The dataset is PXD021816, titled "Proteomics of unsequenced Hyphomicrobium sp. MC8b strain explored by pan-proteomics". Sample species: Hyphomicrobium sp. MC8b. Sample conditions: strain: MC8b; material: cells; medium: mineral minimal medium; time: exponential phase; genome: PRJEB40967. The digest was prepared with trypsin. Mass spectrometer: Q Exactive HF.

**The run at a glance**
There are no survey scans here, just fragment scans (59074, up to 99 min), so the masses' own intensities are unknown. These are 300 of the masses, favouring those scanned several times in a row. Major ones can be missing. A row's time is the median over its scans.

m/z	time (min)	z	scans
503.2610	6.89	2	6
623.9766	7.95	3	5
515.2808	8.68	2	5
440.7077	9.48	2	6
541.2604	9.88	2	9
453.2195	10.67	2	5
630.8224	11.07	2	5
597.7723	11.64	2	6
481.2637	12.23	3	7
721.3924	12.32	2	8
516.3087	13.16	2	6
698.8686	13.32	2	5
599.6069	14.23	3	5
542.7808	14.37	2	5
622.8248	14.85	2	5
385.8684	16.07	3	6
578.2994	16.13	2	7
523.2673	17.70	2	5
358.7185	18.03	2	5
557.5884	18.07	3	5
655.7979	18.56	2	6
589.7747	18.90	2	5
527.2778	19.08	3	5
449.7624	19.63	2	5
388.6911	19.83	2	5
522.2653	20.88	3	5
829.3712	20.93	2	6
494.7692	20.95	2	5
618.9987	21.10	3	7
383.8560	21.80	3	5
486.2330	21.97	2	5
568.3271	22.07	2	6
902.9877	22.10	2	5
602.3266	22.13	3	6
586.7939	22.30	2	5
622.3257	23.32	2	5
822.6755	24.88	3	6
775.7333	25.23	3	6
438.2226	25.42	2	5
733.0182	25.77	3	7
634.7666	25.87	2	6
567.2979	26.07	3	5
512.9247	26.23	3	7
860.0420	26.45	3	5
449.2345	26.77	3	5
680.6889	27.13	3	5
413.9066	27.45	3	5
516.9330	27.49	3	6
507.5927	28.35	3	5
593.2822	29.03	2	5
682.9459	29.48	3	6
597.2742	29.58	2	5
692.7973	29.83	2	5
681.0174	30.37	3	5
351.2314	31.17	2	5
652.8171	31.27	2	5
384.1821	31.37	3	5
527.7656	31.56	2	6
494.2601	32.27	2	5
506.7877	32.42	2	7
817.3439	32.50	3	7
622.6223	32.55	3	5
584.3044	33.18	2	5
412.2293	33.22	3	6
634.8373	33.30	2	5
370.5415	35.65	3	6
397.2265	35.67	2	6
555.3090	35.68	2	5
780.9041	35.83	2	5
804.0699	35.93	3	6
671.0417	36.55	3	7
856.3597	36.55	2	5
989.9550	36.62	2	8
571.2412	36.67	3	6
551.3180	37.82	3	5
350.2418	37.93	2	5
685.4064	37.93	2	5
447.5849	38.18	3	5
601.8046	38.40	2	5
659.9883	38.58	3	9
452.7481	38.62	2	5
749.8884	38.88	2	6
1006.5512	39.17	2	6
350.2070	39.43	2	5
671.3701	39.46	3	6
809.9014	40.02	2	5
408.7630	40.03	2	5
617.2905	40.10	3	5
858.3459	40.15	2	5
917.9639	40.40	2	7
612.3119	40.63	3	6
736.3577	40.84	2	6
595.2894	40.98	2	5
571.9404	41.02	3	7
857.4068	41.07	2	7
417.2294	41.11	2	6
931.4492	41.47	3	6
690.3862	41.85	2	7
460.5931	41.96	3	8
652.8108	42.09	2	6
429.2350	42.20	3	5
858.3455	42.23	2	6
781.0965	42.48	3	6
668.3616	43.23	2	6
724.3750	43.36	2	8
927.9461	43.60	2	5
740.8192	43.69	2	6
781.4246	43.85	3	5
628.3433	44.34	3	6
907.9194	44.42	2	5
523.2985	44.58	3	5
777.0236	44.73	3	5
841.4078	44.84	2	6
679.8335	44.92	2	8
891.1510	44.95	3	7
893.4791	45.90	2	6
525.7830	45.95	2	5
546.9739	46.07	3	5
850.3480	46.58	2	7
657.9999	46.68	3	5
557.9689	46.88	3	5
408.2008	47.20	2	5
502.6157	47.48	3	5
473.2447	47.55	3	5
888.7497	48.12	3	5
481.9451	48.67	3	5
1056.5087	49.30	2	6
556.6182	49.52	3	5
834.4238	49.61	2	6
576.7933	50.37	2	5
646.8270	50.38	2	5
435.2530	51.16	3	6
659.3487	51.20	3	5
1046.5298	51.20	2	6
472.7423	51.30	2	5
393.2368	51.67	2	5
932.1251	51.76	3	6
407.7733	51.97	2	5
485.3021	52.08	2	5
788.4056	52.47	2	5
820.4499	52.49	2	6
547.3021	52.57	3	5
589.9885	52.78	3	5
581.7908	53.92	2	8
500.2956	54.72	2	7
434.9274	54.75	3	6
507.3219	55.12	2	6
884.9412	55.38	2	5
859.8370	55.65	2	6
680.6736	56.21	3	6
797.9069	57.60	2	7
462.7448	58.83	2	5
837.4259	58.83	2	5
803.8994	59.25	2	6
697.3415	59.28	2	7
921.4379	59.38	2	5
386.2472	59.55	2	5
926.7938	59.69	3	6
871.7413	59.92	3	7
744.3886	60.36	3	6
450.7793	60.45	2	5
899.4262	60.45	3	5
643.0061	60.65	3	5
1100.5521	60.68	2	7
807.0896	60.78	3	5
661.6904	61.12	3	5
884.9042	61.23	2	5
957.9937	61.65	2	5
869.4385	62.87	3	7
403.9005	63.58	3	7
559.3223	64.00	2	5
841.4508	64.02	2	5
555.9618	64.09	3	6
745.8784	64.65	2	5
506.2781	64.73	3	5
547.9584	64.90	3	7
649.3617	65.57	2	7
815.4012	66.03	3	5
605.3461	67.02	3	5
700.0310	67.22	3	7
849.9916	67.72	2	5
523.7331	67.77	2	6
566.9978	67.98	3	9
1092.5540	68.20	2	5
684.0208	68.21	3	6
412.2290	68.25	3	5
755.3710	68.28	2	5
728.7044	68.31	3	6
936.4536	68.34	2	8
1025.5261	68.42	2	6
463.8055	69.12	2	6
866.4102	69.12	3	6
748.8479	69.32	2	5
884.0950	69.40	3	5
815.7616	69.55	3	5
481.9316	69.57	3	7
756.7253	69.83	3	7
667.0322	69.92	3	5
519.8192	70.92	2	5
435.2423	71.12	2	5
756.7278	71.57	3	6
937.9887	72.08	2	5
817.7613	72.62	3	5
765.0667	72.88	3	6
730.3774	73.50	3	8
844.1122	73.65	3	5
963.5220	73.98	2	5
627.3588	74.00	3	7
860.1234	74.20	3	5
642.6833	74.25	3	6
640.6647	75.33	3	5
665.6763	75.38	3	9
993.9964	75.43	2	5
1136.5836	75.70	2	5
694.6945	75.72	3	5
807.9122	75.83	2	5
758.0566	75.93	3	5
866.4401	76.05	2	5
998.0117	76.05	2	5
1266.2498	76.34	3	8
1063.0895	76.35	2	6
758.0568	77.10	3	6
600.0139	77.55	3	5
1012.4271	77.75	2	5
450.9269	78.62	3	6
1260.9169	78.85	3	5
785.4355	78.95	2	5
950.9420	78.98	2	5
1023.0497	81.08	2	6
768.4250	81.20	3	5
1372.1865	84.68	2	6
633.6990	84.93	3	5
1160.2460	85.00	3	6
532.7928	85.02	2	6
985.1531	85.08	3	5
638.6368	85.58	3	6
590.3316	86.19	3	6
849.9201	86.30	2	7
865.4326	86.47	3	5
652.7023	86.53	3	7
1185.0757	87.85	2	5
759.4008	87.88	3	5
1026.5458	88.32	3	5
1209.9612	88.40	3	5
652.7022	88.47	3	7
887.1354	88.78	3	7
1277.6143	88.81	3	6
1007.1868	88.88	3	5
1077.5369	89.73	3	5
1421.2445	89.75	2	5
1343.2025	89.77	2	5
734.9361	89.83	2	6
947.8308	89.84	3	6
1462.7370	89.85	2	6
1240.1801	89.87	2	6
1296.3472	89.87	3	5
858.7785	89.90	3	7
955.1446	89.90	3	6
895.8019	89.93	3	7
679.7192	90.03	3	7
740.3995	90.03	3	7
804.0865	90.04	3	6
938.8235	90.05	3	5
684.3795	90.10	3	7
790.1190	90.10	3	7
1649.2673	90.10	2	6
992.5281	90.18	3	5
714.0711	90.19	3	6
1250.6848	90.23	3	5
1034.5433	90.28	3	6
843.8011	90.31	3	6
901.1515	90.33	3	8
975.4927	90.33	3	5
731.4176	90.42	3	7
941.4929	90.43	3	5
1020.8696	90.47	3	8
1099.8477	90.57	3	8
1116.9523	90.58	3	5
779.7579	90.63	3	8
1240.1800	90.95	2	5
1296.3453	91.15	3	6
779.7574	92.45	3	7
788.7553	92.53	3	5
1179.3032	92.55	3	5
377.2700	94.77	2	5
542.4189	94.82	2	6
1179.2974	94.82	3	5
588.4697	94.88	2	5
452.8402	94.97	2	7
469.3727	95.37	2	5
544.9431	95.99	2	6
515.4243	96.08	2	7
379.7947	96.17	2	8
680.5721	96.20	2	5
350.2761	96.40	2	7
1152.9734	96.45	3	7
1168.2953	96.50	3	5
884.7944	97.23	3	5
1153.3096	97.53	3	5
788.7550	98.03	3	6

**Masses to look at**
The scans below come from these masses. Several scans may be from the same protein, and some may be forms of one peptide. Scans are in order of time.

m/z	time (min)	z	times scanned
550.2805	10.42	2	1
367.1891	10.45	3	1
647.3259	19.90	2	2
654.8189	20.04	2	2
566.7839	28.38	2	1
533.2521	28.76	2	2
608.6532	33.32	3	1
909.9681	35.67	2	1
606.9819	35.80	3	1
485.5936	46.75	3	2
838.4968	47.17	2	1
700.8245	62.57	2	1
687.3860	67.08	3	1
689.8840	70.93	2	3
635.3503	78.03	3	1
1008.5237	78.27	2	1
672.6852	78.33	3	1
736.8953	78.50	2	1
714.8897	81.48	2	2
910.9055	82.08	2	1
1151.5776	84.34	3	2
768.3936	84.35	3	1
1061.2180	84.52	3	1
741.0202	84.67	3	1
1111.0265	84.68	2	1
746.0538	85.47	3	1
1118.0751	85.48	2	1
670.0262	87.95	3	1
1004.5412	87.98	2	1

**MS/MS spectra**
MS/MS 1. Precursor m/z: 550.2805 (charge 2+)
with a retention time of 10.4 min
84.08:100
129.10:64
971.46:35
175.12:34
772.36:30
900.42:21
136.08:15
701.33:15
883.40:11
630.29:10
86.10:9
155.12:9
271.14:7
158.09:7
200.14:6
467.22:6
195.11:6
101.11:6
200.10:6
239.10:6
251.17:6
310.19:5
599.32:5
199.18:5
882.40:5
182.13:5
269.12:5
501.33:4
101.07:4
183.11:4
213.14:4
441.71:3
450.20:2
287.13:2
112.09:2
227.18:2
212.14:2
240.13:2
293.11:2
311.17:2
Sequence: KAQAAYYER
ID confidence: 99%
Next best: none close
Protein: Aminotransferase (SAMN04488557_1553, A0A1I7NC95, Hyphomicrobium facile)
Annotated peaks: 175.12 [y(1)], 467.22 [y(3)], 630.29 [y(4)], 701.33 [y(5)], 772.36 [y(6)], 900.42 [y(7)], 971.46 [y(8)], 200.14 [b(2)], 158.09 [y(1)-NH3], 287.13 [y(2)-NH3], 450.20 [y(3)-NH3], 882.40 [y(7)-H2O], 883.40 [y(7)-NH3], 441.71 [y(7)-H2O++], 182.13 [b(2)-H2O], 183.11 [b(2)-NH3], 310.19 [b(3)-H2O], 311.17 [b(3)-NH3], 101.11 [a(1)], 200.10 [internal AQ], 271.14 [internal AQA], 293.11 [internal YE], 84.08 [imm K-NH3], 101.07 [imm Q], 112.09 [imm R-NH3], 136.08 [imm Y]

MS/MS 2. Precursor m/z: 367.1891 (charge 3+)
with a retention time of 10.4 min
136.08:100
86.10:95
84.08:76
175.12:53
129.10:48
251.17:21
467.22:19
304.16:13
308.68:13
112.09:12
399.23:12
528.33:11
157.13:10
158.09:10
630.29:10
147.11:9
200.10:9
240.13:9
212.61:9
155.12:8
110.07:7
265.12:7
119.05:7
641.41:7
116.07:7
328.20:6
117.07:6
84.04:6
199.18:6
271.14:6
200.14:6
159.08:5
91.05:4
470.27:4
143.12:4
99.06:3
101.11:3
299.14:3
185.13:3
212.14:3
Same neutral mass as scan 1, in a different charge state and at about the same time. The peaks in common include that scan's b(2), y(1), y(3) and y(4).
Sequence: KAQAAYYER
ID confidence: 99%
Next best: none close
Protein: Aminotransferase (SAMN04488557_1553, A0A1I7NC95, Hyphomicrobium facile)
Annotated peaks: 175.12 [y(1)], 304.16 [y(2)], 467.22 [y(3)], 630.29 [y(4)], 200.14 [b(2)], 328.20 [b(3)], 399.23 [b(4)], 470.27 [b(5)], 158.09 [y(1)-NH3], 101.11 [a(1)], 271.14 [internal AQA], 84.04 [imm E-H2O], 84.08 [imm K-NH3], 112.09 [imm R-NH3], 136.08 [imm Y]

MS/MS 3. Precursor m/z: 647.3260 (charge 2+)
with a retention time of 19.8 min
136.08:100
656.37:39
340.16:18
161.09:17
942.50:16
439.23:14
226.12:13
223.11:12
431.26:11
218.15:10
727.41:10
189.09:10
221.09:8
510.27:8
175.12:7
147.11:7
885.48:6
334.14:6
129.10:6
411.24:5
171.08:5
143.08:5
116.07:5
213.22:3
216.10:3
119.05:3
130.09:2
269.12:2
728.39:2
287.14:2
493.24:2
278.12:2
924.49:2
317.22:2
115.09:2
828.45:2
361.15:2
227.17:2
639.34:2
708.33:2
Sequence: TSYGGTAPQNVAK
ID confidence: 99%
Next best: none close
Protein: Argininosuccinate lyase (argH, A0A1I7MTI2, Hyphomicrobium facile)
Annotated peaks: 147.11 [y(1)], 218.15 [y(2)], 317.22 [y(3)], 431.26 [y(4)], 656.37 [y(6)], 727.41 [y(7)], 828.45 [y(8)], 885.48 [y(9)], 942.50 [y(10)], 189.09 [b(2)], 129.10 [y(1)-H2O], 130.09 [y(1)-NH3], 639.34 [y(6)-NH3], 924.49 [y(10)-H2O], 171.08 [b(2)-H2O], 334.14 [b(3)-H2O], 161.09 [a(2)], 216.10 [internal GGT], 221.09 [internal YG], 226.12 [internal PQ], 278.12 [internal YGG], 287.14 [internal GGTA], 340.16 [internal PQN], 439.23 [internal PQNV], 510.27 [internal PQNVA], 136.08 [imm Y]

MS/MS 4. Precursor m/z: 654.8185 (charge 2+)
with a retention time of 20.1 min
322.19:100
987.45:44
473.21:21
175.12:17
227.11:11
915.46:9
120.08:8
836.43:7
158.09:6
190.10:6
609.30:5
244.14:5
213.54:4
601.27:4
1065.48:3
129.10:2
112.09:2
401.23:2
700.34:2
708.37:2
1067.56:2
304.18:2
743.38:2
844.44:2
Sequence: SRNDQVATDFR
ID confidence: 99%
Next best: none close
Protein: Argininosuccinate lyase (argH, A0A1I7MTI2, Hyphomicrobium facile)
Annotated peaks: 175.12 [y(1)], 322.19 [y(2)], 609.30 [y(5)], 708.37 [y(6)], 836.43 [y(7)], 1065.48 [y(9)], 244.14 [b(2)], 473.21 [b(4)], 601.27 [b(5)], 700.34 [b(6)], 987.45 [b(9)], 158.09 [y(1)-NH3], 304.18 [y(2)-H2O], 227.11 [b(2)-NH3], 112.09 [imm R-NH3], 120.08 [imm F]

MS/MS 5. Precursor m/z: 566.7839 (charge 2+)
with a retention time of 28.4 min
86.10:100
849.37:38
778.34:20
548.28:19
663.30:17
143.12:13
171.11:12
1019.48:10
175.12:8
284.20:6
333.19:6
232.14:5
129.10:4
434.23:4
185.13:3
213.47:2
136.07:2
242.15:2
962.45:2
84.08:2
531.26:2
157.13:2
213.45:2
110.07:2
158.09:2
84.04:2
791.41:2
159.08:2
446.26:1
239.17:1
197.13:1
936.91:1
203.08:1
Sequence: LGIADDNTTGR
ID confidence: 99%
Next best: none close
Protein: Leucine-binding protein domain-containing protein (HYPDE_31338, N0B6V0, Hyphomicrobium denitrificans)
Annotated peaks: 175.12 [y(1)], 232.14 [y(2)], 333.19 [y(3)], 434.23 [y(4)], 548.28 [y(5)], 663.30 [y(6)], 778.34 [y(7)], 849.37 [y(8)], 962.45 [y(9)], 1019.48 [y(10)], 171.11 [b(2)], 284.20 [b(3)], 158.09 [y(1)-NH3], 531.26 [y(5)-NH3], 143.12 [a(2)], 157.13 [internal IA-CO], 159.08 [internal TG], 185.13 [internal IA], 242.15 [internal GIA], 86.10 [imm L/I]

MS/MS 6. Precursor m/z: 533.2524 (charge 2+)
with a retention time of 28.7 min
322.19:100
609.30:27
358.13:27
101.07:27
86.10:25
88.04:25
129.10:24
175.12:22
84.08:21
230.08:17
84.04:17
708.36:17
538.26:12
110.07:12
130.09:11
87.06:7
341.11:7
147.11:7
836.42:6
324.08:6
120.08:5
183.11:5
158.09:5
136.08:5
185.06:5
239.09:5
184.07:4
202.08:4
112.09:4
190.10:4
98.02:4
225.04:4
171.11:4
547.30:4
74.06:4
Relative to scan 4, the neutral mass is about 243.13 Da lighter. Recurring here: that scan's y(1), y(2), y(5), y(6) and y(7). Shifted by that mass: scan 4's b(4) to 230.08 (b(2) here), b(5) to 358.13 (b(3) here).
Sequence: NDQVATDFR
ID confidence: 99%
Next best: none close
Protein: Argininosuccinate lyase (argH, A0A1I7MTI2, Hyphomicrobium facile)
Annotated peaks: 175.12 [y(1)], 322.19 [y(2)], 538.26 [y(4)], 609.30 [y(5)], 708.36 [y(6)], 836.42 [y(7)], 230.08 [b(2)], 358.13 [b(3)], 158.09 [y(1)-NH3], 341.11 [b(3)-NH3], 87.06 [a(1)], 202.08 [a(2)], 171.11 [internal VA], 74.06 [imm T], 84.04 [imm Q-NH3], 88.04 [imm D], 101.07 [imm Q], 112.09 [imm R-NH3], 120.08 [imm F]

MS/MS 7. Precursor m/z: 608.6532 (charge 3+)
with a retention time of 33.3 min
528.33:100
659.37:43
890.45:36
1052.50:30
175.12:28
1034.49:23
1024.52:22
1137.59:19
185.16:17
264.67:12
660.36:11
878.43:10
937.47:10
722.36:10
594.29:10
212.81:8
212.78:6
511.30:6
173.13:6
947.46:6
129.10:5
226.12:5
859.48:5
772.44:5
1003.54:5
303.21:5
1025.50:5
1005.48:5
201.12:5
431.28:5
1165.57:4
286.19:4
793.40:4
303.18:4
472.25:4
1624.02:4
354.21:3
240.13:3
Sequence: LSDRFTTGSSIMPQKR
ID confidence: 99%
Next best: none close
Protein: Argininosuccinate lyase (argH, A0A1I7MTI2, Hyphomicrobium facile)
Annotated peaks: 175.12 [y(1)], 303.21 [y(2)], 431.28 [y(3)], 528.33 [y(4)], 264.67 [y(4)++], 659.37 [y(5)], 772.44 [y(6)], 859.48 [y(7)], 1003.54 [y(9)], 201.12 [b(2)], 472.25 [b(4)], 878.43 [b(8)], 1052.50 [b(10)], 286.19 [y(2)-NH3], 511.30 [y(4)-NH3], 947.46 [b(9)-H2O], 1034.49 [b(10)-H2O], 173.13 [a(2)], 226.12 [internal PQ], 354.21 [internal PQK]

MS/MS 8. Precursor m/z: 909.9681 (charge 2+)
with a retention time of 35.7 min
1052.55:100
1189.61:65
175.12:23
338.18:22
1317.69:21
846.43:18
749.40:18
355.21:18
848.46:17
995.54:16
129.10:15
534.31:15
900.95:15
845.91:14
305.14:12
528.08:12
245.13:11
Sequence: KPFEQHGFVNTPVYR
ID confidence: 99%
Next best: none close
Protein: Cystathionine beta-lyase (SAMN04488557_1462, A0A1I7NBE9, Hyphomicrobium facile)
Annotated peaks: 175.12 [y(1)], 338.18 [y(2)], 534.31 [y(4)], 749.40 [y(6)], 848.46 [y(7)], 995.54 [y(8)], 1052.55 [y(9)], 1189.61 [y(10)], 1317.69 [y(11)], 845.91 [y(14)++], 355.21 [b(3)-H2O], 900.95 [precursor-H2O++], 245.13 [internal PF]

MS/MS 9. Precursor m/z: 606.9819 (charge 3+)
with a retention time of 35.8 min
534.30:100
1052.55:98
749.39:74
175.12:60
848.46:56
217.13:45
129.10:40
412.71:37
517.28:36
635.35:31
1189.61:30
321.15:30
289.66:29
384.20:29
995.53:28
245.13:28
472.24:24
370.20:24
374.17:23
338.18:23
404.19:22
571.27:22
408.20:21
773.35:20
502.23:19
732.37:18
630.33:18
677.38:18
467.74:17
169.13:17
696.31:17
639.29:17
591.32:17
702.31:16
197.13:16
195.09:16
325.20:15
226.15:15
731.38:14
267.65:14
Same neutral mass as scan 8, in a different charge state and at about the same time. Recurring here: that scan's y(1), y(2), y(4), y(6), y(7), y(8), y(9) and y(10).
Sequence: KPFEQHGFVNTPVYR
ID confidence: 99%
Next best: none close
Protein: Cystathionine beta-lyase (SAMN04488557_1462, A0A1I7NBE9, Hyphomicrobium facile)
Annotated peaks: 175.12 [y(1)], 338.18 [y(2)], 534.30 [y(4)], 267.65 [y(4)++], 635.35 [y(5)], 749.39 [y(6)], 848.46 [y(7)], 995.53 [y(8)], 1052.55 [y(9)], 1189.61 [y(10)], 226.15 [b(2)], 630.33 [b(5)], 384.20 [b(6)++], 412.71 [b(7)++], 321.15 [y(2)-NH3], 517.28 [y(4)-NH3], 731.38 [y(6)-H2O], 732.37 [y(6)-NH3], 404.19 [b(7)-NH3++], 169.13 [internal PV-CO], 195.09 [internal HG], 197.13 [internal PV], 217.13 [internal PF-CO], 245.13 [internal PF], 374.17 [internal PFE], 502.23 [internal PFEQ], 639.29 [internal PFEQH], 696.31 [internal PFEQHG]

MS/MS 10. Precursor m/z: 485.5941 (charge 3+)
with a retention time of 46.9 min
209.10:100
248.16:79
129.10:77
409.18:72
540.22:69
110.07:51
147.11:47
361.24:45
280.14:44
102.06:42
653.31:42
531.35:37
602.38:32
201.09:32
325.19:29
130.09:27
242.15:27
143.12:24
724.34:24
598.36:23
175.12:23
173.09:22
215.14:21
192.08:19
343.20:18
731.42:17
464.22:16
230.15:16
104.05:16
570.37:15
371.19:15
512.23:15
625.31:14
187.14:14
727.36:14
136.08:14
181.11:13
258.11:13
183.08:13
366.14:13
Sequence: AHAQ[+0.9840]MLAEAGILTK
ID confidence: 50%
Next best: AHAQ[+0.9840]MLAEAGIITK [50%]
Protein: a variant or close relative of Argininosuccinate lyase (argH, A0A1I7MTI2, Hyphomicrobium facile)
Annotated peaks under the best match: 147.11 [y(1)], 248.16 [y(2)], 361.24 [y(3)], 531.35 [y(5)], 602.38 [y(6)], 731.42 [y(7)], 209.10 [b(2)], 280.14 [b(3)], 409.18 [b(4)], 540.22 [b(5)], 653.31 [b(6)], 724.34 [b(7)], 129.10 [y(1)-H2O], 130.09 [y(1)-NH3], 230.15 [y(2)-H2O], 181.11 [a(2)], 512.23 [a(5)], 625.31 [a(6)], 173.09 [internal AQ[+0.9840]-CO], 187.14 [internal LT-CO], 201.09 [internal AQ[+0.9840]], 215.14 [internal LT], 242.15 [internal AGI], 258.11 [internal EAG], 371.19 [internal EAGI], 102.06 [imm E], 104.05 [imm M], 110.07 [imm H]

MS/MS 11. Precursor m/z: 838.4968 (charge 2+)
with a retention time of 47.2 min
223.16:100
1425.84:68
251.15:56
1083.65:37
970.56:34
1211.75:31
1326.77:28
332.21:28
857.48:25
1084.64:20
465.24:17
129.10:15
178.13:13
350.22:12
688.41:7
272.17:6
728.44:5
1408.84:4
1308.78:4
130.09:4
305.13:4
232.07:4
Sequence: HIVDKLIETINKPR
ID confidence: 99%
Next best: none close
Protein: Aminotransferase (SAMN04488557_1553, A0A1I7NC95, Hyphomicrobium facile)
Annotated peaks: 272.17 [y(2)], 728.44 [y(6)], 857.48 [y(7)], 970.56 [y(8)], 1083.65 [y(9)], 1211.75 [y(10)], 1326.77 [y(11)], 1425.84 [y(12)], 251.15 [b(2)], 350.22 [b(3)], 465.24 [b(4)], 1308.78 [y(11)-H2O], 332.21 [b(3)-H2O], 688.41 [b(6)-H2O], 223.16 [a(2)]

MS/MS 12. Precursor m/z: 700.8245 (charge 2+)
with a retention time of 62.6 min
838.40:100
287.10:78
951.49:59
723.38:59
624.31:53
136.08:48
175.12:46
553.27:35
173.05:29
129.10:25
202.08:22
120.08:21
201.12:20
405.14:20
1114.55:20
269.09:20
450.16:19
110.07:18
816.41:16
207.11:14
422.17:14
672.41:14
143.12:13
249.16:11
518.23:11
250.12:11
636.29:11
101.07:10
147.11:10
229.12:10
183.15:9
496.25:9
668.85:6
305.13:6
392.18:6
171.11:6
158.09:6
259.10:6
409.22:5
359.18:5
Sequence: DGNYIDVAGSSFR
ID confidence: 99%
Next best: none close
Protein: Glutamate--cysteine ligase (SAMN04488557_2592, A0A1I7NLH9, Hyphomicrobium facile)
Annotated peaks: 175.12 [y(1)], 409.22 [y(3)], 496.25 [y(4)], 553.27 [y(5)], 624.31 [y(6)], 723.38 [y(7)], 838.40 [y(8)], 951.49 [y(9)], 1114.55 [y(10)], 173.05 [b(2)], 287.10 [b(3)], 450.16 [b(4)], 158.09 [y(1)-NH3], 269.09 [b(3)-H2O], 259.10 [a(3)], 422.17 [a(4)], 143.12 [internal VA-CO], 171.11 [internal VA], 201.12 [internal ID-CO], 229.12 [internal ID], 120.08 [imm F], 136.08 [imm Y]

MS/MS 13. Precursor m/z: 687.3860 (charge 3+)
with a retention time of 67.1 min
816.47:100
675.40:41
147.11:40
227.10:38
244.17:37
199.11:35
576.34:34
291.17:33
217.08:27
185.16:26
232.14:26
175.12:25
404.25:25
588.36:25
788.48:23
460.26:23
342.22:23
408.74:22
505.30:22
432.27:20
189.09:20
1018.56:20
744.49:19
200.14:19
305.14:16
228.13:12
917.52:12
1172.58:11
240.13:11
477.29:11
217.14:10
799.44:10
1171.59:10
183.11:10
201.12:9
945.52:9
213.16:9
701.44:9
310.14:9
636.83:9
Sequence: RFGVKLDPETEIVATLGSK
ID confidence: 99%
Next best: none close
Protein: Aminotransferase (SAMN04488557_1553, A0A1I7NC95, Hyphomicrobium facile)
Annotated peaks: 147.11 [y(1)], 291.17 [y(3)], 404.25 [y(4)], 505.30 [y(5)], 576.34 [y(6)], 675.40 [y(7)], 788.48 [y(8)], 917.52 [y(9)], 1018.56 [y(10)], 460.26 [b(4)], 588.36 [b(5)], 701.44 [b(6)], 816.47 [b(7)], 408.74 [b(7)++], 636.83 [b(11)++], 342.22 [b(6)-H2O++], 799.44 [b(7)-NH3], 432.27 [a(4)], 185.16 [internal IV-CO], 199.11 [internal PE-CO], 213.16 [internal IV], 227.10 [internal PE]

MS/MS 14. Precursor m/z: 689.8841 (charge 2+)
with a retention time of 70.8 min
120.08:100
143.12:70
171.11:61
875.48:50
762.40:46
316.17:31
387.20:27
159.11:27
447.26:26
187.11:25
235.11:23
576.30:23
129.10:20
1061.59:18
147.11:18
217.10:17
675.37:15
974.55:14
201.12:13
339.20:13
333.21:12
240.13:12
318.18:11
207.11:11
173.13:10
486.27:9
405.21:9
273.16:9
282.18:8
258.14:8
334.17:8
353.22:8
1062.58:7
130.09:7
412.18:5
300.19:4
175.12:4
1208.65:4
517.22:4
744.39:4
Sequence: AVFSVLSVENSVK
ID confidence: 99%
Next best: none close
Protein: Argininosuccinate lyase (argH, A0A1I7MTI2, Hyphomicrobium facile)
Annotated peaks: 147.11 [y(1)], 333.21 [y(3)], 447.26 [y(4)], 576.30 [y(5)], 675.37 [y(6)], 762.40 [y(7)], 875.48 [y(8)], 974.55 [y(9)], 1061.59 [y(10)], 1208.65 [y(11)], 171.11 [b(2)], 318.18 [b(3)], 405.21 [b(4)], 129.10 [y(1)-H2O], 130.09 [y(1)-NH3], 744.39 [y(7)-H2O], 387.20 [b(4)-H2O], 486.27 [b(5)-H2O], 143.12 [a(2)], 159.11 [internal SV-CO], 173.13 [internal LS-CO], 187.11 [internal SV], 201.12 [internal LS], 207.11 [internal FS-CO], 217.10 [internal FS-H2O], 235.11 [internal FS], 282.18 [internal SVL-H2O], 300.19 [internal SVL], 316.17 [internal VFS-H2O], 334.17 [internal VFS], 120.08 [imm F]

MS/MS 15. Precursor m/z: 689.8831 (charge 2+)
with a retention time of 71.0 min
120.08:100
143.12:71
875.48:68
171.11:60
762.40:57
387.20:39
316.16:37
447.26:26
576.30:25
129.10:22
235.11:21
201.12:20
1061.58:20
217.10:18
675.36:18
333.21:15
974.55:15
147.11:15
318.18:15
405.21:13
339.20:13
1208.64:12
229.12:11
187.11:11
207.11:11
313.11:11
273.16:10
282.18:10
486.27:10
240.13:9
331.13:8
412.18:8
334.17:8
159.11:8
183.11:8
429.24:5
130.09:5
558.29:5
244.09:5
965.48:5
Same precursor as scan 14 and at about the same time. Shared peaks include scan 14's y(4), y(5), y(6), y(7), y(8), y(9), y(10) and y(11).
Sequence: AVFSVLSVENSVK
ID confidence: 99%
Next best: none close
Protein: Argininosuccinate lyase (argH, A0A1I7MTI2, Hyphomicrobium facile)
Annotated peaks: 147.11 [y(1)], 333.21 [y(3)], 447.26 [y(4)], 576.30 [y(5)], 675.36 [y(6)], 762.40 [y(7)], 875.48 [y(8)], 974.55 [y(9)], 1061.58 [y(10)], 1208.64 [y(11)], 171.11 [b(2)], 318.18 [b(3)], 405.21 [b(4)], 129.10 [y(1)-H2O], 130.09 [y(1)-NH3], 429.24 [y(4)-H2O], 558.29 [y(5)-H2O], 387.20 [b(4)-H2O], 486.27 [b(5)-H2O], 143.12 [a(2)], 159.11 [internal SV-CO], 183.11 [internal LS-H2O], 187.11 [internal SV], 201.12 [internal LS], 207.11 [internal FS-CO], 217.10 [internal FS-H2O], 229.12 [internal VE], 235.11 [internal FS], 244.09 [internal EN], 313.11 [internal ENS-H2O], 316.16 [internal VFS-H2O], 331.13 [internal ENS], 334.17 [internal VFS], 120.08 [imm F]

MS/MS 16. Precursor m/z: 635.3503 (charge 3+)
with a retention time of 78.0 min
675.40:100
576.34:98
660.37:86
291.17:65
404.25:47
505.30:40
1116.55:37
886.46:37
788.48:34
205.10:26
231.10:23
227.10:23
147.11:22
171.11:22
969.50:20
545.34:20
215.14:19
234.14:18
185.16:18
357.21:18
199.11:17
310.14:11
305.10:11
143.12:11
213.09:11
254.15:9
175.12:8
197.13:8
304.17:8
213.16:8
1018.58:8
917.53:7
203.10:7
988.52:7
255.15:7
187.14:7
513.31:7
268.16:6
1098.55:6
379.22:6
Against scan 13, the neutral mass is about 156.11 Da lighter. Recurring here: scan 13's y(3), y(4), y(5), y(6), y(7), y(8), y(9) and y(10). Shifted by that mass: scan 13's b(4) to 304.17 (b(3) here), b(6) to 545.34 (b(5) here), b(7) to 660.37 (b(6) here).
Sequence: FGVKLDPETEIVATLGSK
ID confidence: 99%
Next best: none close
Protein: Aminotransferase (SAMN04488557_1553, A0A1I7NC95, Hyphomicrobium facile)
Annotated peaks: 147.11 [y(1)], 234.14 [y(2)], 291.17 [y(3)], 404.25 [y(4)], 505.30 [y(5)], 576.34 [y(6)], 675.40 [y(7)], 788.48 [y(8)], 917.53 [y(9)], 1018.58 [y(10)], 205.10 [b(2)], 304.17 [b(3)], 545.34 [b(5)], 660.37 [b(6)], 379.22 [b(7)++], 886.46 [b(8)], 1116.55 [b(10)], 969.50 [b(9)-H2O], 1098.55 [b(10)-H2O], 143.12 [internal VA-CO], 171.11 [internal VA], 185.16 [internal IV-CO], 187.14 [internal TL-CO], 197.13 [internal TL-H2O], 199.11 [internal PE-CO], 203.10 [internal ET-CO], 213.09 [internal DP], 213.16 [internal IV], 215.14 [internal TL], 227.10 [internal PE], 231.10 [internal ET], 357.21 [internal KLD]

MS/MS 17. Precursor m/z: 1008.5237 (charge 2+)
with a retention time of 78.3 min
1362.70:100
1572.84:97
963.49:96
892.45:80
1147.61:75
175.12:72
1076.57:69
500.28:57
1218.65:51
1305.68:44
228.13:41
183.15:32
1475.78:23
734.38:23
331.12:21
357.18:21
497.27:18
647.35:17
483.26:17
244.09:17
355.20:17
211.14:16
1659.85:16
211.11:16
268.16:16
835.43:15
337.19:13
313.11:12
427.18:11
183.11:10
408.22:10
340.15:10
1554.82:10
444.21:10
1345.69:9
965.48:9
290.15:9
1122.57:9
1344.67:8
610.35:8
Sequence: LNESPLGSAALAGTSFPIDR
ID confidence: 99%
Next best: none close
Protein: Argininosuccinate lyase (argH, A0A1I7MTI2, Hyphomicrobium facile)
Annotated peaks: 175.12 [y(1)], 290.15 [y(2)], 500.28 [y(4)], 647.35 [y(5)], 734.38 [y(6)], 835.43 [y(7)], 892.45 [y(8)], 963.49 [y(9)], 1076.57 [y(10)], 1147.61 [y(11)], 1218.65 [y(12)], 1305.68 [y(13)], 1362.70 [y(14)], 1475.78 [y(15)], 1572.84 [y(16)], 1659.85 [y(17)], 228.13 [b(2)], 357.18 [b(3)], 444.21 [b(4)], 483.26 [y(4)-NH3], 1554.82 [y(16)-H2O], 211.11 [b(2)-NH3], 340.15 [b(3)-NH3], 183.15 [internal PL-CO], 211.14 [internal PL], 244.09 [internal NE], 268.16 [internal PLG], 313.11 [internal NES-H2O], 331.12 [internal NES], 355.20 [internal SPLG], 497.27 [internal PLGSAA]

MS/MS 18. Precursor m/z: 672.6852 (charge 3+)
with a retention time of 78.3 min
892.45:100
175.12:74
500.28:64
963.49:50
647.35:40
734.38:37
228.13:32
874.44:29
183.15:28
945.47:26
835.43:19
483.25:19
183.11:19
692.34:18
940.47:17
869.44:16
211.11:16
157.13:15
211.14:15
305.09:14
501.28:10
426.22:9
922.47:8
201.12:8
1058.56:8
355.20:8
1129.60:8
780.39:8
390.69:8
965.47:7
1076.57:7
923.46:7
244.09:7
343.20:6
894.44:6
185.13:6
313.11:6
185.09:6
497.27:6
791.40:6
The same neutral mass as scan 17, in a different charge state and at about the same time. The peaks in common include scan 17's y(1), y(4), y(5), y(6), y(7), y(8), y(9) and y(10).
Sequence: LNESPLGSAALAGTSFPIDR
ID confidence: 99%
Next best: none close
Protein: Argininosuccinate lyase (argH, A0A1I7MTI2, Hyphomicrobium facile)
Annotated peaks: 175.12 [y(1)], 500.28 [y(4)], 647.35 [y(5)], 734.38 [y(6)], 835.43 [y(7)], 892.45 [y(8)], 963.49 [y(9)], 1076.57 [y(10)], 228.13 [b(2)], 869.44 [b(9)], 940.47 [b(10)], 483.25 [y(4)-NH3], 874.44 [y(8)-H2O], 945.47 [y(9)-H2O], 1058.56 [y(10)-H2O], 1129.60 [y(11)-H2O], 211.11 [b(2)-NH3], 780.39 [b(8)-H2O], 922.47 [b(10)-H2O], 157.13 [internal AL-CO], 183.15 [internal PL-CO], 185.09 [internal SP], 185.13 [internal AL], 211.14 [internal PL], 244.09 [internal NE], 343.20 [internal SAAL], 355.20 [internal SPLG], 497.27 [internal PLGSAA]

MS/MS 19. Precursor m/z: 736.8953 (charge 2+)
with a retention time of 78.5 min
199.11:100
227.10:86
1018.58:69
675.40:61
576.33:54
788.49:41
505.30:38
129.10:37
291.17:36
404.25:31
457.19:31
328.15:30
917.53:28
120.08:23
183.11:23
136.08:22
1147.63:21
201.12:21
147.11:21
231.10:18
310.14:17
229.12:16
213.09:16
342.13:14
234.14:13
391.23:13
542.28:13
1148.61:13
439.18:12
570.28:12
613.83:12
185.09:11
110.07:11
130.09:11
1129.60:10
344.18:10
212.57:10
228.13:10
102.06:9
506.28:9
Compared with scan 16, this peptide measures about 431.25 Da lighter. Shared peaks include that scan's y(3), y(4), y(5), y(6), y(7), y(8), y(9) and y(10). Moved by the same mass: that scan's b(6) to 229.12 (b(2) here).
Sequence: LDPETEIVATLGSK
ID confidence: 99%
Next best: none close
Protein: Aminotransferase (SAMN04488557_1553, A0A1I7NC95, Hyphomicrobium facile)
Annotated peaks: 147.11 [y(1)], 234.14 [y(2)], 291.17 [y(3)], 404.25 [y(4)], 505.30 [y(5)], 576.33 [y(6)], 675.40 [y(7)], 788.49 [y(8)], 917.53 [y(9)], 1018.58 [y(10)], 1147.63 [y(11)], 229.12 [b(2)], 129.10 [y(1)-H2O], 130.09 [y(1)-NH3], 613.83 [y(12)-H2O++], 201.12 [a(2)], 185.09 [internal DP-CO], 199.11 [internal PE-CO], 213.09 [internal DP], 227.10 [internal PE], 231.10 [internal ET], 310.14 [internal PET-H2O], 328.15 [internal PET], 342.13 [internal DPE], 344.18 [internal TEI], 457.19 [internal PETE], 570.28 [internal PETEI], 102.06 [imm E]

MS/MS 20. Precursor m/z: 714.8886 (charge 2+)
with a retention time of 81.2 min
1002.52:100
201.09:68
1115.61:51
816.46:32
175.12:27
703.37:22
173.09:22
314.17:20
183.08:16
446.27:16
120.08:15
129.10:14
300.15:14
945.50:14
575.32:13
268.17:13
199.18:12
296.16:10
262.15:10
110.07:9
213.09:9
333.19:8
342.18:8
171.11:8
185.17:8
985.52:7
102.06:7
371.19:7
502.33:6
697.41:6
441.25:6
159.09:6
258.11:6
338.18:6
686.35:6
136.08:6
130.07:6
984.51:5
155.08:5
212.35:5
Sequence: no confident match

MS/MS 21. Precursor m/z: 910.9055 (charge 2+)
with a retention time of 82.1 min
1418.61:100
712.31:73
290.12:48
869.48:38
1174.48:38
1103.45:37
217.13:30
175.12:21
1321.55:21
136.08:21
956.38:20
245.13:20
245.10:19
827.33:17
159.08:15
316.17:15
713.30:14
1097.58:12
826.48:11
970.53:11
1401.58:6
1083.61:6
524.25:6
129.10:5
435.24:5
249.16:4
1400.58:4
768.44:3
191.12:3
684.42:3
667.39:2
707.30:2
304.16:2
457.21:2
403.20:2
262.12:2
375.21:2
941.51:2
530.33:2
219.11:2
Sequence: TGMLPFAFEDGMGYER
ID confidence: 99%
Next best: none close
Protein: Glutamate--cysteine ligase (SAMN04488557_2592, A0A1I7NLH9, Hyphomicrobium facile)
Annotated peaks: 175.12 [y(1)], 304.16 [y(2)], 524.25 [y(4)], 712.31 [y(6)], 827.33 [y(7)], 956.38 [y(8)], 1103.45 [y(9)], 1174.48 [y(10)], 1321.55 [y(11)], 1418.61 [y(12)], 159.08 [b(2)], 290.12 [b(3)], 403.20 [b(4)], 1401.58 [y(12)-NH3], 262.12 [a(3)], 375.21 [a(4)], 191.12 [internal FA-CO], 217.13 [internal PF-CO], 219.11 [internal FA], 245.13 [internal PF], 316.17 [internal PFA], 707.30 [internal PFAFED], 136.08 [imm Y]

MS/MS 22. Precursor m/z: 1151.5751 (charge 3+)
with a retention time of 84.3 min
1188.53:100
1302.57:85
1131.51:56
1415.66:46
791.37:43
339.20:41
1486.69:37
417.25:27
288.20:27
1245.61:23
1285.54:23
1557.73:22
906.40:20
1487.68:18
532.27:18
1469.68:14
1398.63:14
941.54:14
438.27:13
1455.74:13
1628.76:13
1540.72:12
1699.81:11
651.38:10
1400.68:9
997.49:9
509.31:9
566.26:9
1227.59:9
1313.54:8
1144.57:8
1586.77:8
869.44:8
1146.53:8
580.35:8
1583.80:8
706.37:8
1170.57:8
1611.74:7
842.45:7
Sequence: VKSYLDYGAFTPIQVAAAAALNGPQDC[+57.0215]VDEIR
ID confidence: 99%
Next best: none close
Protein: a variant or close relative of Aminotransferase (SAMN04488557_1553, A0A1I7NC95, Hyphomicrobium facile)
Annotated peaks: 288.20 [y(2)], 417.25 [y(3)], 532.27 [y(4)], 791.37 [y(6)], 906.40 [y(7)], 1131.51 [y(9)], 566.26 [y(9)++], 1188.53 [y(10)], 1302.57 [y(11)], 1415.66 [y(12)], 1486.69 [y(13)], 1557.73 [y(14)], 1628.76 [y(15)], 1699.81 [y(16)], 706.37 [b(6)], 869.44 [b(7)], 997.49 [b(9)], 1144.57 [b(10)], 1245.61 [b(11)], 1455.74 [b(13)], 1583.80 [b(14)], 1285.54 [y(11)-NH3], 1398.63 [y(12)-NH3], 1469.68 [y(13)-NH3], 1540.72 [y(14)-NH3], 1611.74 [y(15)-NH3], 1227.59 [b(11)-H2O], 339.20 [internal PIQ], 438.27 [internal PIQV], 509.31 [internal PIQVA], 580.35 [internal PIQVAA]

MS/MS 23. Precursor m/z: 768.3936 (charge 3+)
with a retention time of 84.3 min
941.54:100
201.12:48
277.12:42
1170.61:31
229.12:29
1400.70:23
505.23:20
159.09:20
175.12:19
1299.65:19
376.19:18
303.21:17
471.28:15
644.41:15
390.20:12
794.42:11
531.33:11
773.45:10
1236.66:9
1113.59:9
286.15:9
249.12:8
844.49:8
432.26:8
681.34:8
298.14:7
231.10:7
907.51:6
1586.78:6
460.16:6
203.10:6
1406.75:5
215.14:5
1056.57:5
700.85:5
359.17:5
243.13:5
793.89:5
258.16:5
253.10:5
Sequence: DLFEIVWTEGGDPAEIVEKR
ID confidence: 99%
Next best: none close
Annotated peaks: 175.12 [y(1)], 303.21 [y(2)], 432.26 [y(3)], 531.33 [y(4)], 644.41 [y(5)], 773.45 [y(6)], 844.49 [y(7)], 941.54 [y(8)], 471.28 [y(8)++], 1056.57 [y(9)], 1113.59 [y(10)], 1170.61 [y(11)], 1299.65 [y(12)], 1400.70 [y(13)], 700.85 [y(13)++], 1586.78 [y(14)], 793.89 [y(14)++], 229.12 [b(2)], 376.19 [b(3)], 505.23 [b(4)], 201.12 [a(2)], 203.10 [internal TE-CO], 215.14 [internal EI-CO], 231.10 [internal TE], 243.13 [internal EI], 249.12 [internal FE-CO], 258.16 [internal VW-CO], 277.12 [internal FE], 286.15 [internal VW], 298.14 [internal PAE], 390.20 [internal LFE], 159.09 [imm W]

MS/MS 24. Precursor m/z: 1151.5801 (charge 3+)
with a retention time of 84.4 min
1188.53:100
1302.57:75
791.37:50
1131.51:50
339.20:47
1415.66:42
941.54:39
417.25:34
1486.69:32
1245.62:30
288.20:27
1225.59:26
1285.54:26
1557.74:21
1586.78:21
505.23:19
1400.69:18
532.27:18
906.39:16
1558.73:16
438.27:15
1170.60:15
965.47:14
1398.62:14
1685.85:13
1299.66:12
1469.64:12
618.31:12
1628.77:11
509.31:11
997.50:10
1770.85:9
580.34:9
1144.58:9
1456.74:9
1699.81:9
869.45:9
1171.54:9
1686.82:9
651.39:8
The same precursor as scan 22 and at about the same time. Recurring here: that scan's y(9), y(10), y(11), y(12), y(13), y(14), y(15) and y(16).
Sequence: VKSYLDYGAFTPIQVAAAAALNGPQDC[+57.0215]VDEIR
ID confidence: 99%
Next best: none close
Protein: a variant or close relative of Aminotransferase (SAMN04488557_1553, A0A1I7NC95, Hyphomicrobium facile)
Annotated peaks: 288.20 [y(2)], 417.25 [y(3)], 532.27 [y(4)], 791.37 [y(6)], 906.39 [y(7)], 1131.51 [y(9)], 1188.53 [y(10)], 1302.57 [y(11)], 1415.66 [y(12)], 1486.69 [y(13)], 1557.74 [y(14)], 1628.77 [y(15)], 1699.81 [y(16)], 1770.85 [y(17)], 869.45 [b(7)], 997.50 [b(9)], 1245.62 [b(11)], 1285.54 [y(11)-NH3], 1398.62 [y(12)-NH3], 339.20 [internal PIQ], 438.27 [internal PIQV], 509.31 [internal PIQVA], 580.34 [internal PIQVAA]

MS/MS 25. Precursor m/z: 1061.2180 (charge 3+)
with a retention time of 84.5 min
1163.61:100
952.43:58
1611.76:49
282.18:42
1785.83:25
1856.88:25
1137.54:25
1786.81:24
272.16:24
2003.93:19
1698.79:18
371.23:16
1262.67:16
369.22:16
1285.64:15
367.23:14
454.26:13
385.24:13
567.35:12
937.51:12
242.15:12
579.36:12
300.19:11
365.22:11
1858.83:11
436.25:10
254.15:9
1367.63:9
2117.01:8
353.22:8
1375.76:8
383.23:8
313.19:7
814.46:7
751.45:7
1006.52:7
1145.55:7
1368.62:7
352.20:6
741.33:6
Sequence: VSLALQPIATALFASSPFAEGRPNGFQSM[+15.9949]R isolated at M+2
ID confidence: 60%
Next best: none close
Protein: Glutamate--cysteine ligase (SAMN04488557_2592, A0A1I7NLH9, Hyphomicrobium facile), if the peptide is right
Annotated peaks: 741.33 [y(6)], 952.43 [y(8)], 300.19 [b(3)], 371.23 [b(4)], 282.18 [b(3)-H2O], 353.22 [b(4)-H2O], 254.15 [internal SLA-H2O], 272.16 [internal SLA], 313.19 [internal ALQ], 385.24 [internal SLAL], 454.26 [internal PIATA], 567.35 [internal PIATAL]

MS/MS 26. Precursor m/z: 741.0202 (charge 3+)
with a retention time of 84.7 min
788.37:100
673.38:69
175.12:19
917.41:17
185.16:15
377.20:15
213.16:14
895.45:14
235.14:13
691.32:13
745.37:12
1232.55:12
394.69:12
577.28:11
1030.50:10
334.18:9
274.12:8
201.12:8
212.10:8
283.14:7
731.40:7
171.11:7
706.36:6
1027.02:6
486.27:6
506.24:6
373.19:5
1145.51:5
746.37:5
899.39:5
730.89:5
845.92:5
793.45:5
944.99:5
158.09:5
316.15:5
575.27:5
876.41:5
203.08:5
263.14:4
Sequence: LVMAAMAGM[+15.9949]IADLEPNAEAMR
ID confidence: 90%
Next best: LVMAAM[+15.9949]AGMIADLEPNAEAMR [5%]
Protein: Argininosuccinate lyase (argH, A0A1I7MTI2, Hyphomicrobium facile)
Annotated peaks under the best match: 175.12 [y(1)], 377.20 [y(3)], 506.24 [y(4)], 577.28 [y(5)], 691.32 [y(6)], 788.37 [y(7)], 394.69 [y(7)++], 917.41 [y(8)], 1030.50 [y(9)], 213.16 [b(2)], 486.27 [b(5)], 745.37 [b(8)], 158.09 [y(1)-NH3], 899.39 [y(8)-H2O], 185.16 [a(2)], 203.08 [internal MA], 212.10 [internal PN], 274.12 [internal MAA], 283.14 [internal PNA], 373.19 [internal VMAA]

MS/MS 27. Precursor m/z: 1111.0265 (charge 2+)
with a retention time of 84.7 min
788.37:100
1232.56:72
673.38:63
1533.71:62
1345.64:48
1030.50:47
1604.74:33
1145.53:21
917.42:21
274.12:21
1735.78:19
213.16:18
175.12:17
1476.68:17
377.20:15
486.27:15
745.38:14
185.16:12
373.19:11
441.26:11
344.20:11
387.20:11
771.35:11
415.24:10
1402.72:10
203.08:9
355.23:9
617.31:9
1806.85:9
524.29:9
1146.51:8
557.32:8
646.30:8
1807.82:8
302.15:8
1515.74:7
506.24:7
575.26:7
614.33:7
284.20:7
The same neutral mass as scan 26, in a different charge state and at about the same time. Shared peaks include that scan's b(5), b(8), y(1), y(3), y(4), y(7), y(8) and y(9).
Sequence: LVMAAMAGM[+15.9949]IADLEPNAEAMR
ID confidence: 99%
Next best: none close
Protein: Argininosuccinate lyase (argH, A0A1I7MTI2, Hyphomicrobium facile)
Annotated peaks: 175.12 [y(1)], 377.20 [y(3)], 506.24 [y(4)], 788.37 [y(7)], 917.42 [y(8)], 1030.50 [y(9)], 1145.53 [y(10)], 1476.68 [y(13)], 1533.71 [y(14)], 1604.74 [y(15)], 1735.78 [y(16)], 213.16 [b(2)], 344.20 [b(3)], 415.24 [b(4)], 486.27 [b(5)], 617.31 [b(6)], 745.38 [b(8)], 771.35 [y(7)-NH3], 185.16 [a(2)], 203.08 [internal MA], 274.12 [internal MAA], 302.15 [internal VMA], 373.19 [internal VMAA]

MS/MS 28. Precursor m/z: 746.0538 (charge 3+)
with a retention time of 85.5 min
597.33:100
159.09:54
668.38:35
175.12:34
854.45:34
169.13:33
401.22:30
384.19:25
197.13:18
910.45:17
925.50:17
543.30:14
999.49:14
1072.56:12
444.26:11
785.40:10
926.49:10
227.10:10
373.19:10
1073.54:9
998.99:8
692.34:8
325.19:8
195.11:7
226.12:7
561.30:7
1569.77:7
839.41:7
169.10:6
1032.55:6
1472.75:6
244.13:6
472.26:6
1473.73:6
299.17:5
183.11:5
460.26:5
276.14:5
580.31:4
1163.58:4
Sequence: AGFPVPPPPATMFAWAPVPER isolated at M+1
ID confidence: 99%
Next best: none close
Protein: Aminotransferase (SAMN04488557_1553, A0A1I7NC95, Hyphomicrobium facile)
Annotated peaks: 175.12 [y(1)], 401.22 [y(3)], 597.33 [y(5)], 299.17 [y(5)++], 668.38 [y(6)], 854.45 [y(7)], 925.50 [y(8)], 1072.56 [y(9)], 1472.75 [y(13)], 1569.77 [y(14)], 785.40 [y(14)++], 276.14 [b(3)], 373.19 [b(4)], 472.26 [b(5)], 1032.55 [b(11)], 1163.58 [b(12)], 384.19 [y(3)-NH3], 580.31 [y(5)-NH3], 1073.54 [y(20)-H2O++], 444.26 [a(5)], 169.10 [internal PA], 169.13 [internal PV-CO], 195.11 [internal PP], 197.13 [internal PV], 227.10 [internal PE], 561.30 [internal PPPPAT], 159.09 [imm W]

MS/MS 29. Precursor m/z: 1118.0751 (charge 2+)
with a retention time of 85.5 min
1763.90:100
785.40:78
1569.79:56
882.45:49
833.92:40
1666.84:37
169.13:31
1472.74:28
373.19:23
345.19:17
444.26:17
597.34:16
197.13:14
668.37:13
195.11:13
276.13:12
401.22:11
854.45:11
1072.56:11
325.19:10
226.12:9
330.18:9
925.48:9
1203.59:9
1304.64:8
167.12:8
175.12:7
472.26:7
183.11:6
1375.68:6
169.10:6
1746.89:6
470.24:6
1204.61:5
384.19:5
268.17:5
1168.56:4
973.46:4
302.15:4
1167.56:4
Sequence: AGFPVPPPPATMFAWAPVPER
ID confidence: 99%
Next best: none close
Protein: Aminotransferase (SAMN04488557_1553, A0A1I7NC95, Hyphomicrobium facile)
Annotated peaks: 175.12 [y(1)], 401.22 [y(3)], 597.34 [y(5)], 668.37 [y(6)], 854.45 [y(7)], 925.48 [y(8)], 1072.56 [y(9)], 1203.59 [y(10)], 1304.64 [y(11)], 1375.68 [y(12)], 1472.74 [y(13)], 1569.79 [y(14)], 785.40 [y(14)++], 1666.84 [y(15)], 833.92 [y(15)++], 1763.90 [y(16)], 882.45 [y(16)++], 276.13 [b(3)], 373.19 [b(4)], 472.26 [b(5)], 384.19 [y(3)-NH3], 1746.89 [y(16)-NH3], 345.19 [a(4)], 444.26 [a(5)], 167.12 [internal PP-CO], 169.10 [internal PA], 169.13 [internal PV-CO], 195.11 [internal PP], 197.13 [internal PV], 268.17 [internal APV], 302.15 [internal GFP]

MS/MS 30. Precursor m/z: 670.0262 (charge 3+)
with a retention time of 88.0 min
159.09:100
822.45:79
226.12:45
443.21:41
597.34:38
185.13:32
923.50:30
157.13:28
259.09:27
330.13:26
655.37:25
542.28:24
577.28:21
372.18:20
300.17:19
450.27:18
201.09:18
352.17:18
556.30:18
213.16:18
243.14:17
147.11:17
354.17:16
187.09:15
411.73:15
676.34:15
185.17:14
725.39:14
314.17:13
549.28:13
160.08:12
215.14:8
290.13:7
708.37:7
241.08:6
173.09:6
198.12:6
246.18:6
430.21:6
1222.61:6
Sequence: LAEEIVIWMTPQFGFVK
ID confidence: 99%
Next best: none close
Protein: Argininosuccinate lyase (argH, A0A1I7MTI2, Hyphomicrobium facile)
Annotated peaks: 147.11 [y(1)], 246.18 [y(2)], 450.27 [y(4)], 597.34 [y(5)], 725.39 [y(6)], 822.45 [y(7)], 411.73 [y(7)++], 923.50 [y(8)], 185.13 [b(2)], 314.17 [b(3)], 443.21 [b(4)], 556.30 [b(5)], 655.37 [b(6)], 708.37 [y(6)-NH3], 1222.61 [y(10)-H2O], 157.13 [a(2)], 173.09 [internal AE-CO], 185.17 [internal IV-CO], 198.12 [internal PQ-CO], 201.09 [internal AE], 213.16 [internal IV], 215.14 [internal EI-CO], 226.12 [internal PQ], 241.08 [internal EE-H2O], 243.14 [internal EI], 259.09 [internal EE], 300.17 [internal IW], 330.13 [internal AEE], 352.17 [internal FGF], 354.17 [internal EEI-H2O], 372.18 [internal EEI], 430.21 [internal PQFG], 577.28 [internal PQFGF], 676.34 [internal PQFGFV], 159.09 [imm W]

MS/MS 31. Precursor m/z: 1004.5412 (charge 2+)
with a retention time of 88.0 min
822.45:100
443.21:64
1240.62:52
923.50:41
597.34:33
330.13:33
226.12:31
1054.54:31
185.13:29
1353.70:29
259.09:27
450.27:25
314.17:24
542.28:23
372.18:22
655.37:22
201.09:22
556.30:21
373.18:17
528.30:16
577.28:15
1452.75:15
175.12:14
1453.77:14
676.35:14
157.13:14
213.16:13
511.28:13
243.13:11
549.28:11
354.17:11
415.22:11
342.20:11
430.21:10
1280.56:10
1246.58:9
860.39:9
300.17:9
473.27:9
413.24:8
Same neutral mass as scan 30, at another charge and at about the same time. Shared peaks include scan 30's b(3), b(4), b(5), b(6), y(4), y(5), y(7) and y(8).
Sequence: LAEEIVIWMTPQFGFVK
ID confidence: 90%
Next best: none close
Protein: Argininosuccinate lyase (argH, A0A1I7MTI2, Hyphomicrobium facile)
Annotated peaks: 450.27 [y(4)], 597.34 [y(5)], 822.45 [y(7)], 923.50 [y(8)], 1054.54 [y(9)], 1240.62 [y(10)], 1353.70 [y(11)], 185.13 [b(2)], 314.17 [b(3)], 443.21 [b(4)], 556.30 [b(5)], 655.37 [b(6)], 157.13 [a(2)], 415.22 [a(4)], 528.30 [a(5)], 201.09 [internal AE], 213.16 [internal IV], 226.12 [internal PQ], 259.09 [internal EE], 300.17 [internal IW], 330.13 [internal AEE], 342.20 [internal EIV], 354.17 [internal EEI-H2O], 372.18 [internal EEI], 373.18 [internal PQF], 430.21 [internal PQFG], 577.28 [internal PQFGF], 676.35 [internal PQFGFV]

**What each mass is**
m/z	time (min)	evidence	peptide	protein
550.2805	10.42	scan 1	KAQAAYYER	Aminotransferase (A0A1I7NC95)
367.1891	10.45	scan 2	KAQAAYYER	Aminotransferase (A0A1I7NC95)
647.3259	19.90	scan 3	TSYGGTAPQNVAK	argH
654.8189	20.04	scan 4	SRNDQVATDFR	argH
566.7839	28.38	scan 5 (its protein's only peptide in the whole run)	LGIADDNTTGR	Leucine-binding protein domain-containing protein (N0B6V0) (rests on one peptide)
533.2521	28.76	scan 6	NDQVATDFR	argH
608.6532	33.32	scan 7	LSDRFTTGSSIMPQKR	argH
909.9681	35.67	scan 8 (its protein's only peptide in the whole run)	KPFEQHGFVNTPVYR	Cystathionine beta-lyase (A0A1I7NBE9) (rests on one peptide)
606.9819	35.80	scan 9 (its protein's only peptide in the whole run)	KPFEQHGFVNTPVYR	Cystathionine beta-lyase (A0A1I7NBE9) (rests on one peptide)
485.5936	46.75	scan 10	AHAQ[+0.9840]MLAEAGILTK (I or L uncertain)	a variant or close relative of argH
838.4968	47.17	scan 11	HIVDKLIETINKPR	Aminotransferase (A0A1I7NC95)
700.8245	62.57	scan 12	DGNYIDVAGSSFR	Glutamate--cysteine ligase (A0A1I7NLH9)
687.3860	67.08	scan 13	RFGVKLDPETEIVATLGSK	Aminotransferase (A0A1I7NC95)
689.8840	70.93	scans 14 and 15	AVFSVLSVENSVK	argH
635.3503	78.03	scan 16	FGVKLDPETEIVATLGSK	Aminotransferase (A0A1I7NC95)
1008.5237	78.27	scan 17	LNESPLGSAALAGTSFPIDR	argH
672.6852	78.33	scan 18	LNESPLGSAALAGTSFPIDR	argH
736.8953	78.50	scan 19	LDPETEIVATLGSK	Aminotransferase (A0A1I7NC95)
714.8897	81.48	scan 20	unlabelled	-
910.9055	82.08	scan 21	TGMLPFAFEDGMGYER	Glutamate--cysteine ligase (A0A1I7NLH9)
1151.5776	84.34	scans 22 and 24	VKSYLDYGAFTPIQVAAAAALNGPQDC[+57.0215]VDEIR	a variant or close relative of Aminotransferase (A0A1I7NC95)
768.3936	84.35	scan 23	DLFEIVWTEGGDPAEIVEKR	-
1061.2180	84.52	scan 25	VSLALQPIATALFASSPFAEGRPNGFQSM[+15.9949]R isolated at M+2 (uncertain)	Glutamate--cysteine ligase (A0A1I7NLH9), if the peptide is right
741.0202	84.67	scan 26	LVMAAMAGM[+15.9949]IADLEPNAEAMR (site uncertain)	argH
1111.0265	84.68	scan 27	LVMAAMAGM[+15.9949]IADLEPNAEAMR	argH
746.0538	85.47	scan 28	AGFPVPPPPATMFAWAPVPER isolated at M+1	Aminotransferase (A0A1I7NC95)
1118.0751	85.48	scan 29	AGFPVPPPPATMFAWAPVPER	Aminotransferase (A0A1I7NC95)
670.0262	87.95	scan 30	LAEEIVIWMTPQFGFVK	argH
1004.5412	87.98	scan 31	LAEEIVIWMTPQFGFVK	argH

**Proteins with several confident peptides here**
- Scans 1, 2, 11, 13, 16, 19, 22, 24, 28 and 29: 7 peptides of Aminotransferase (SAMN04488557_1553, A0A1I7NC95, Hyphomicrobium facile) or of its close relatives.
- Scans 3, 4, 6, 7, 10, 14, 15, 17, 18, 26, 27, 30 and 31: 9 peptides of Argininosuccinate lyase (argH, A0A1I7MTI2, Hyphomicrobium facile) or of its close relatives.
- Scans 12 and 21: 2 peptides of Glutamate--cysteine ligase (SAMN04488557_2592, A0A1I7NLH9, Hyphomicrobium facile). These scans cover residues 244-259 and 275-287 of its 460 residues. Scan 25 may belong here too.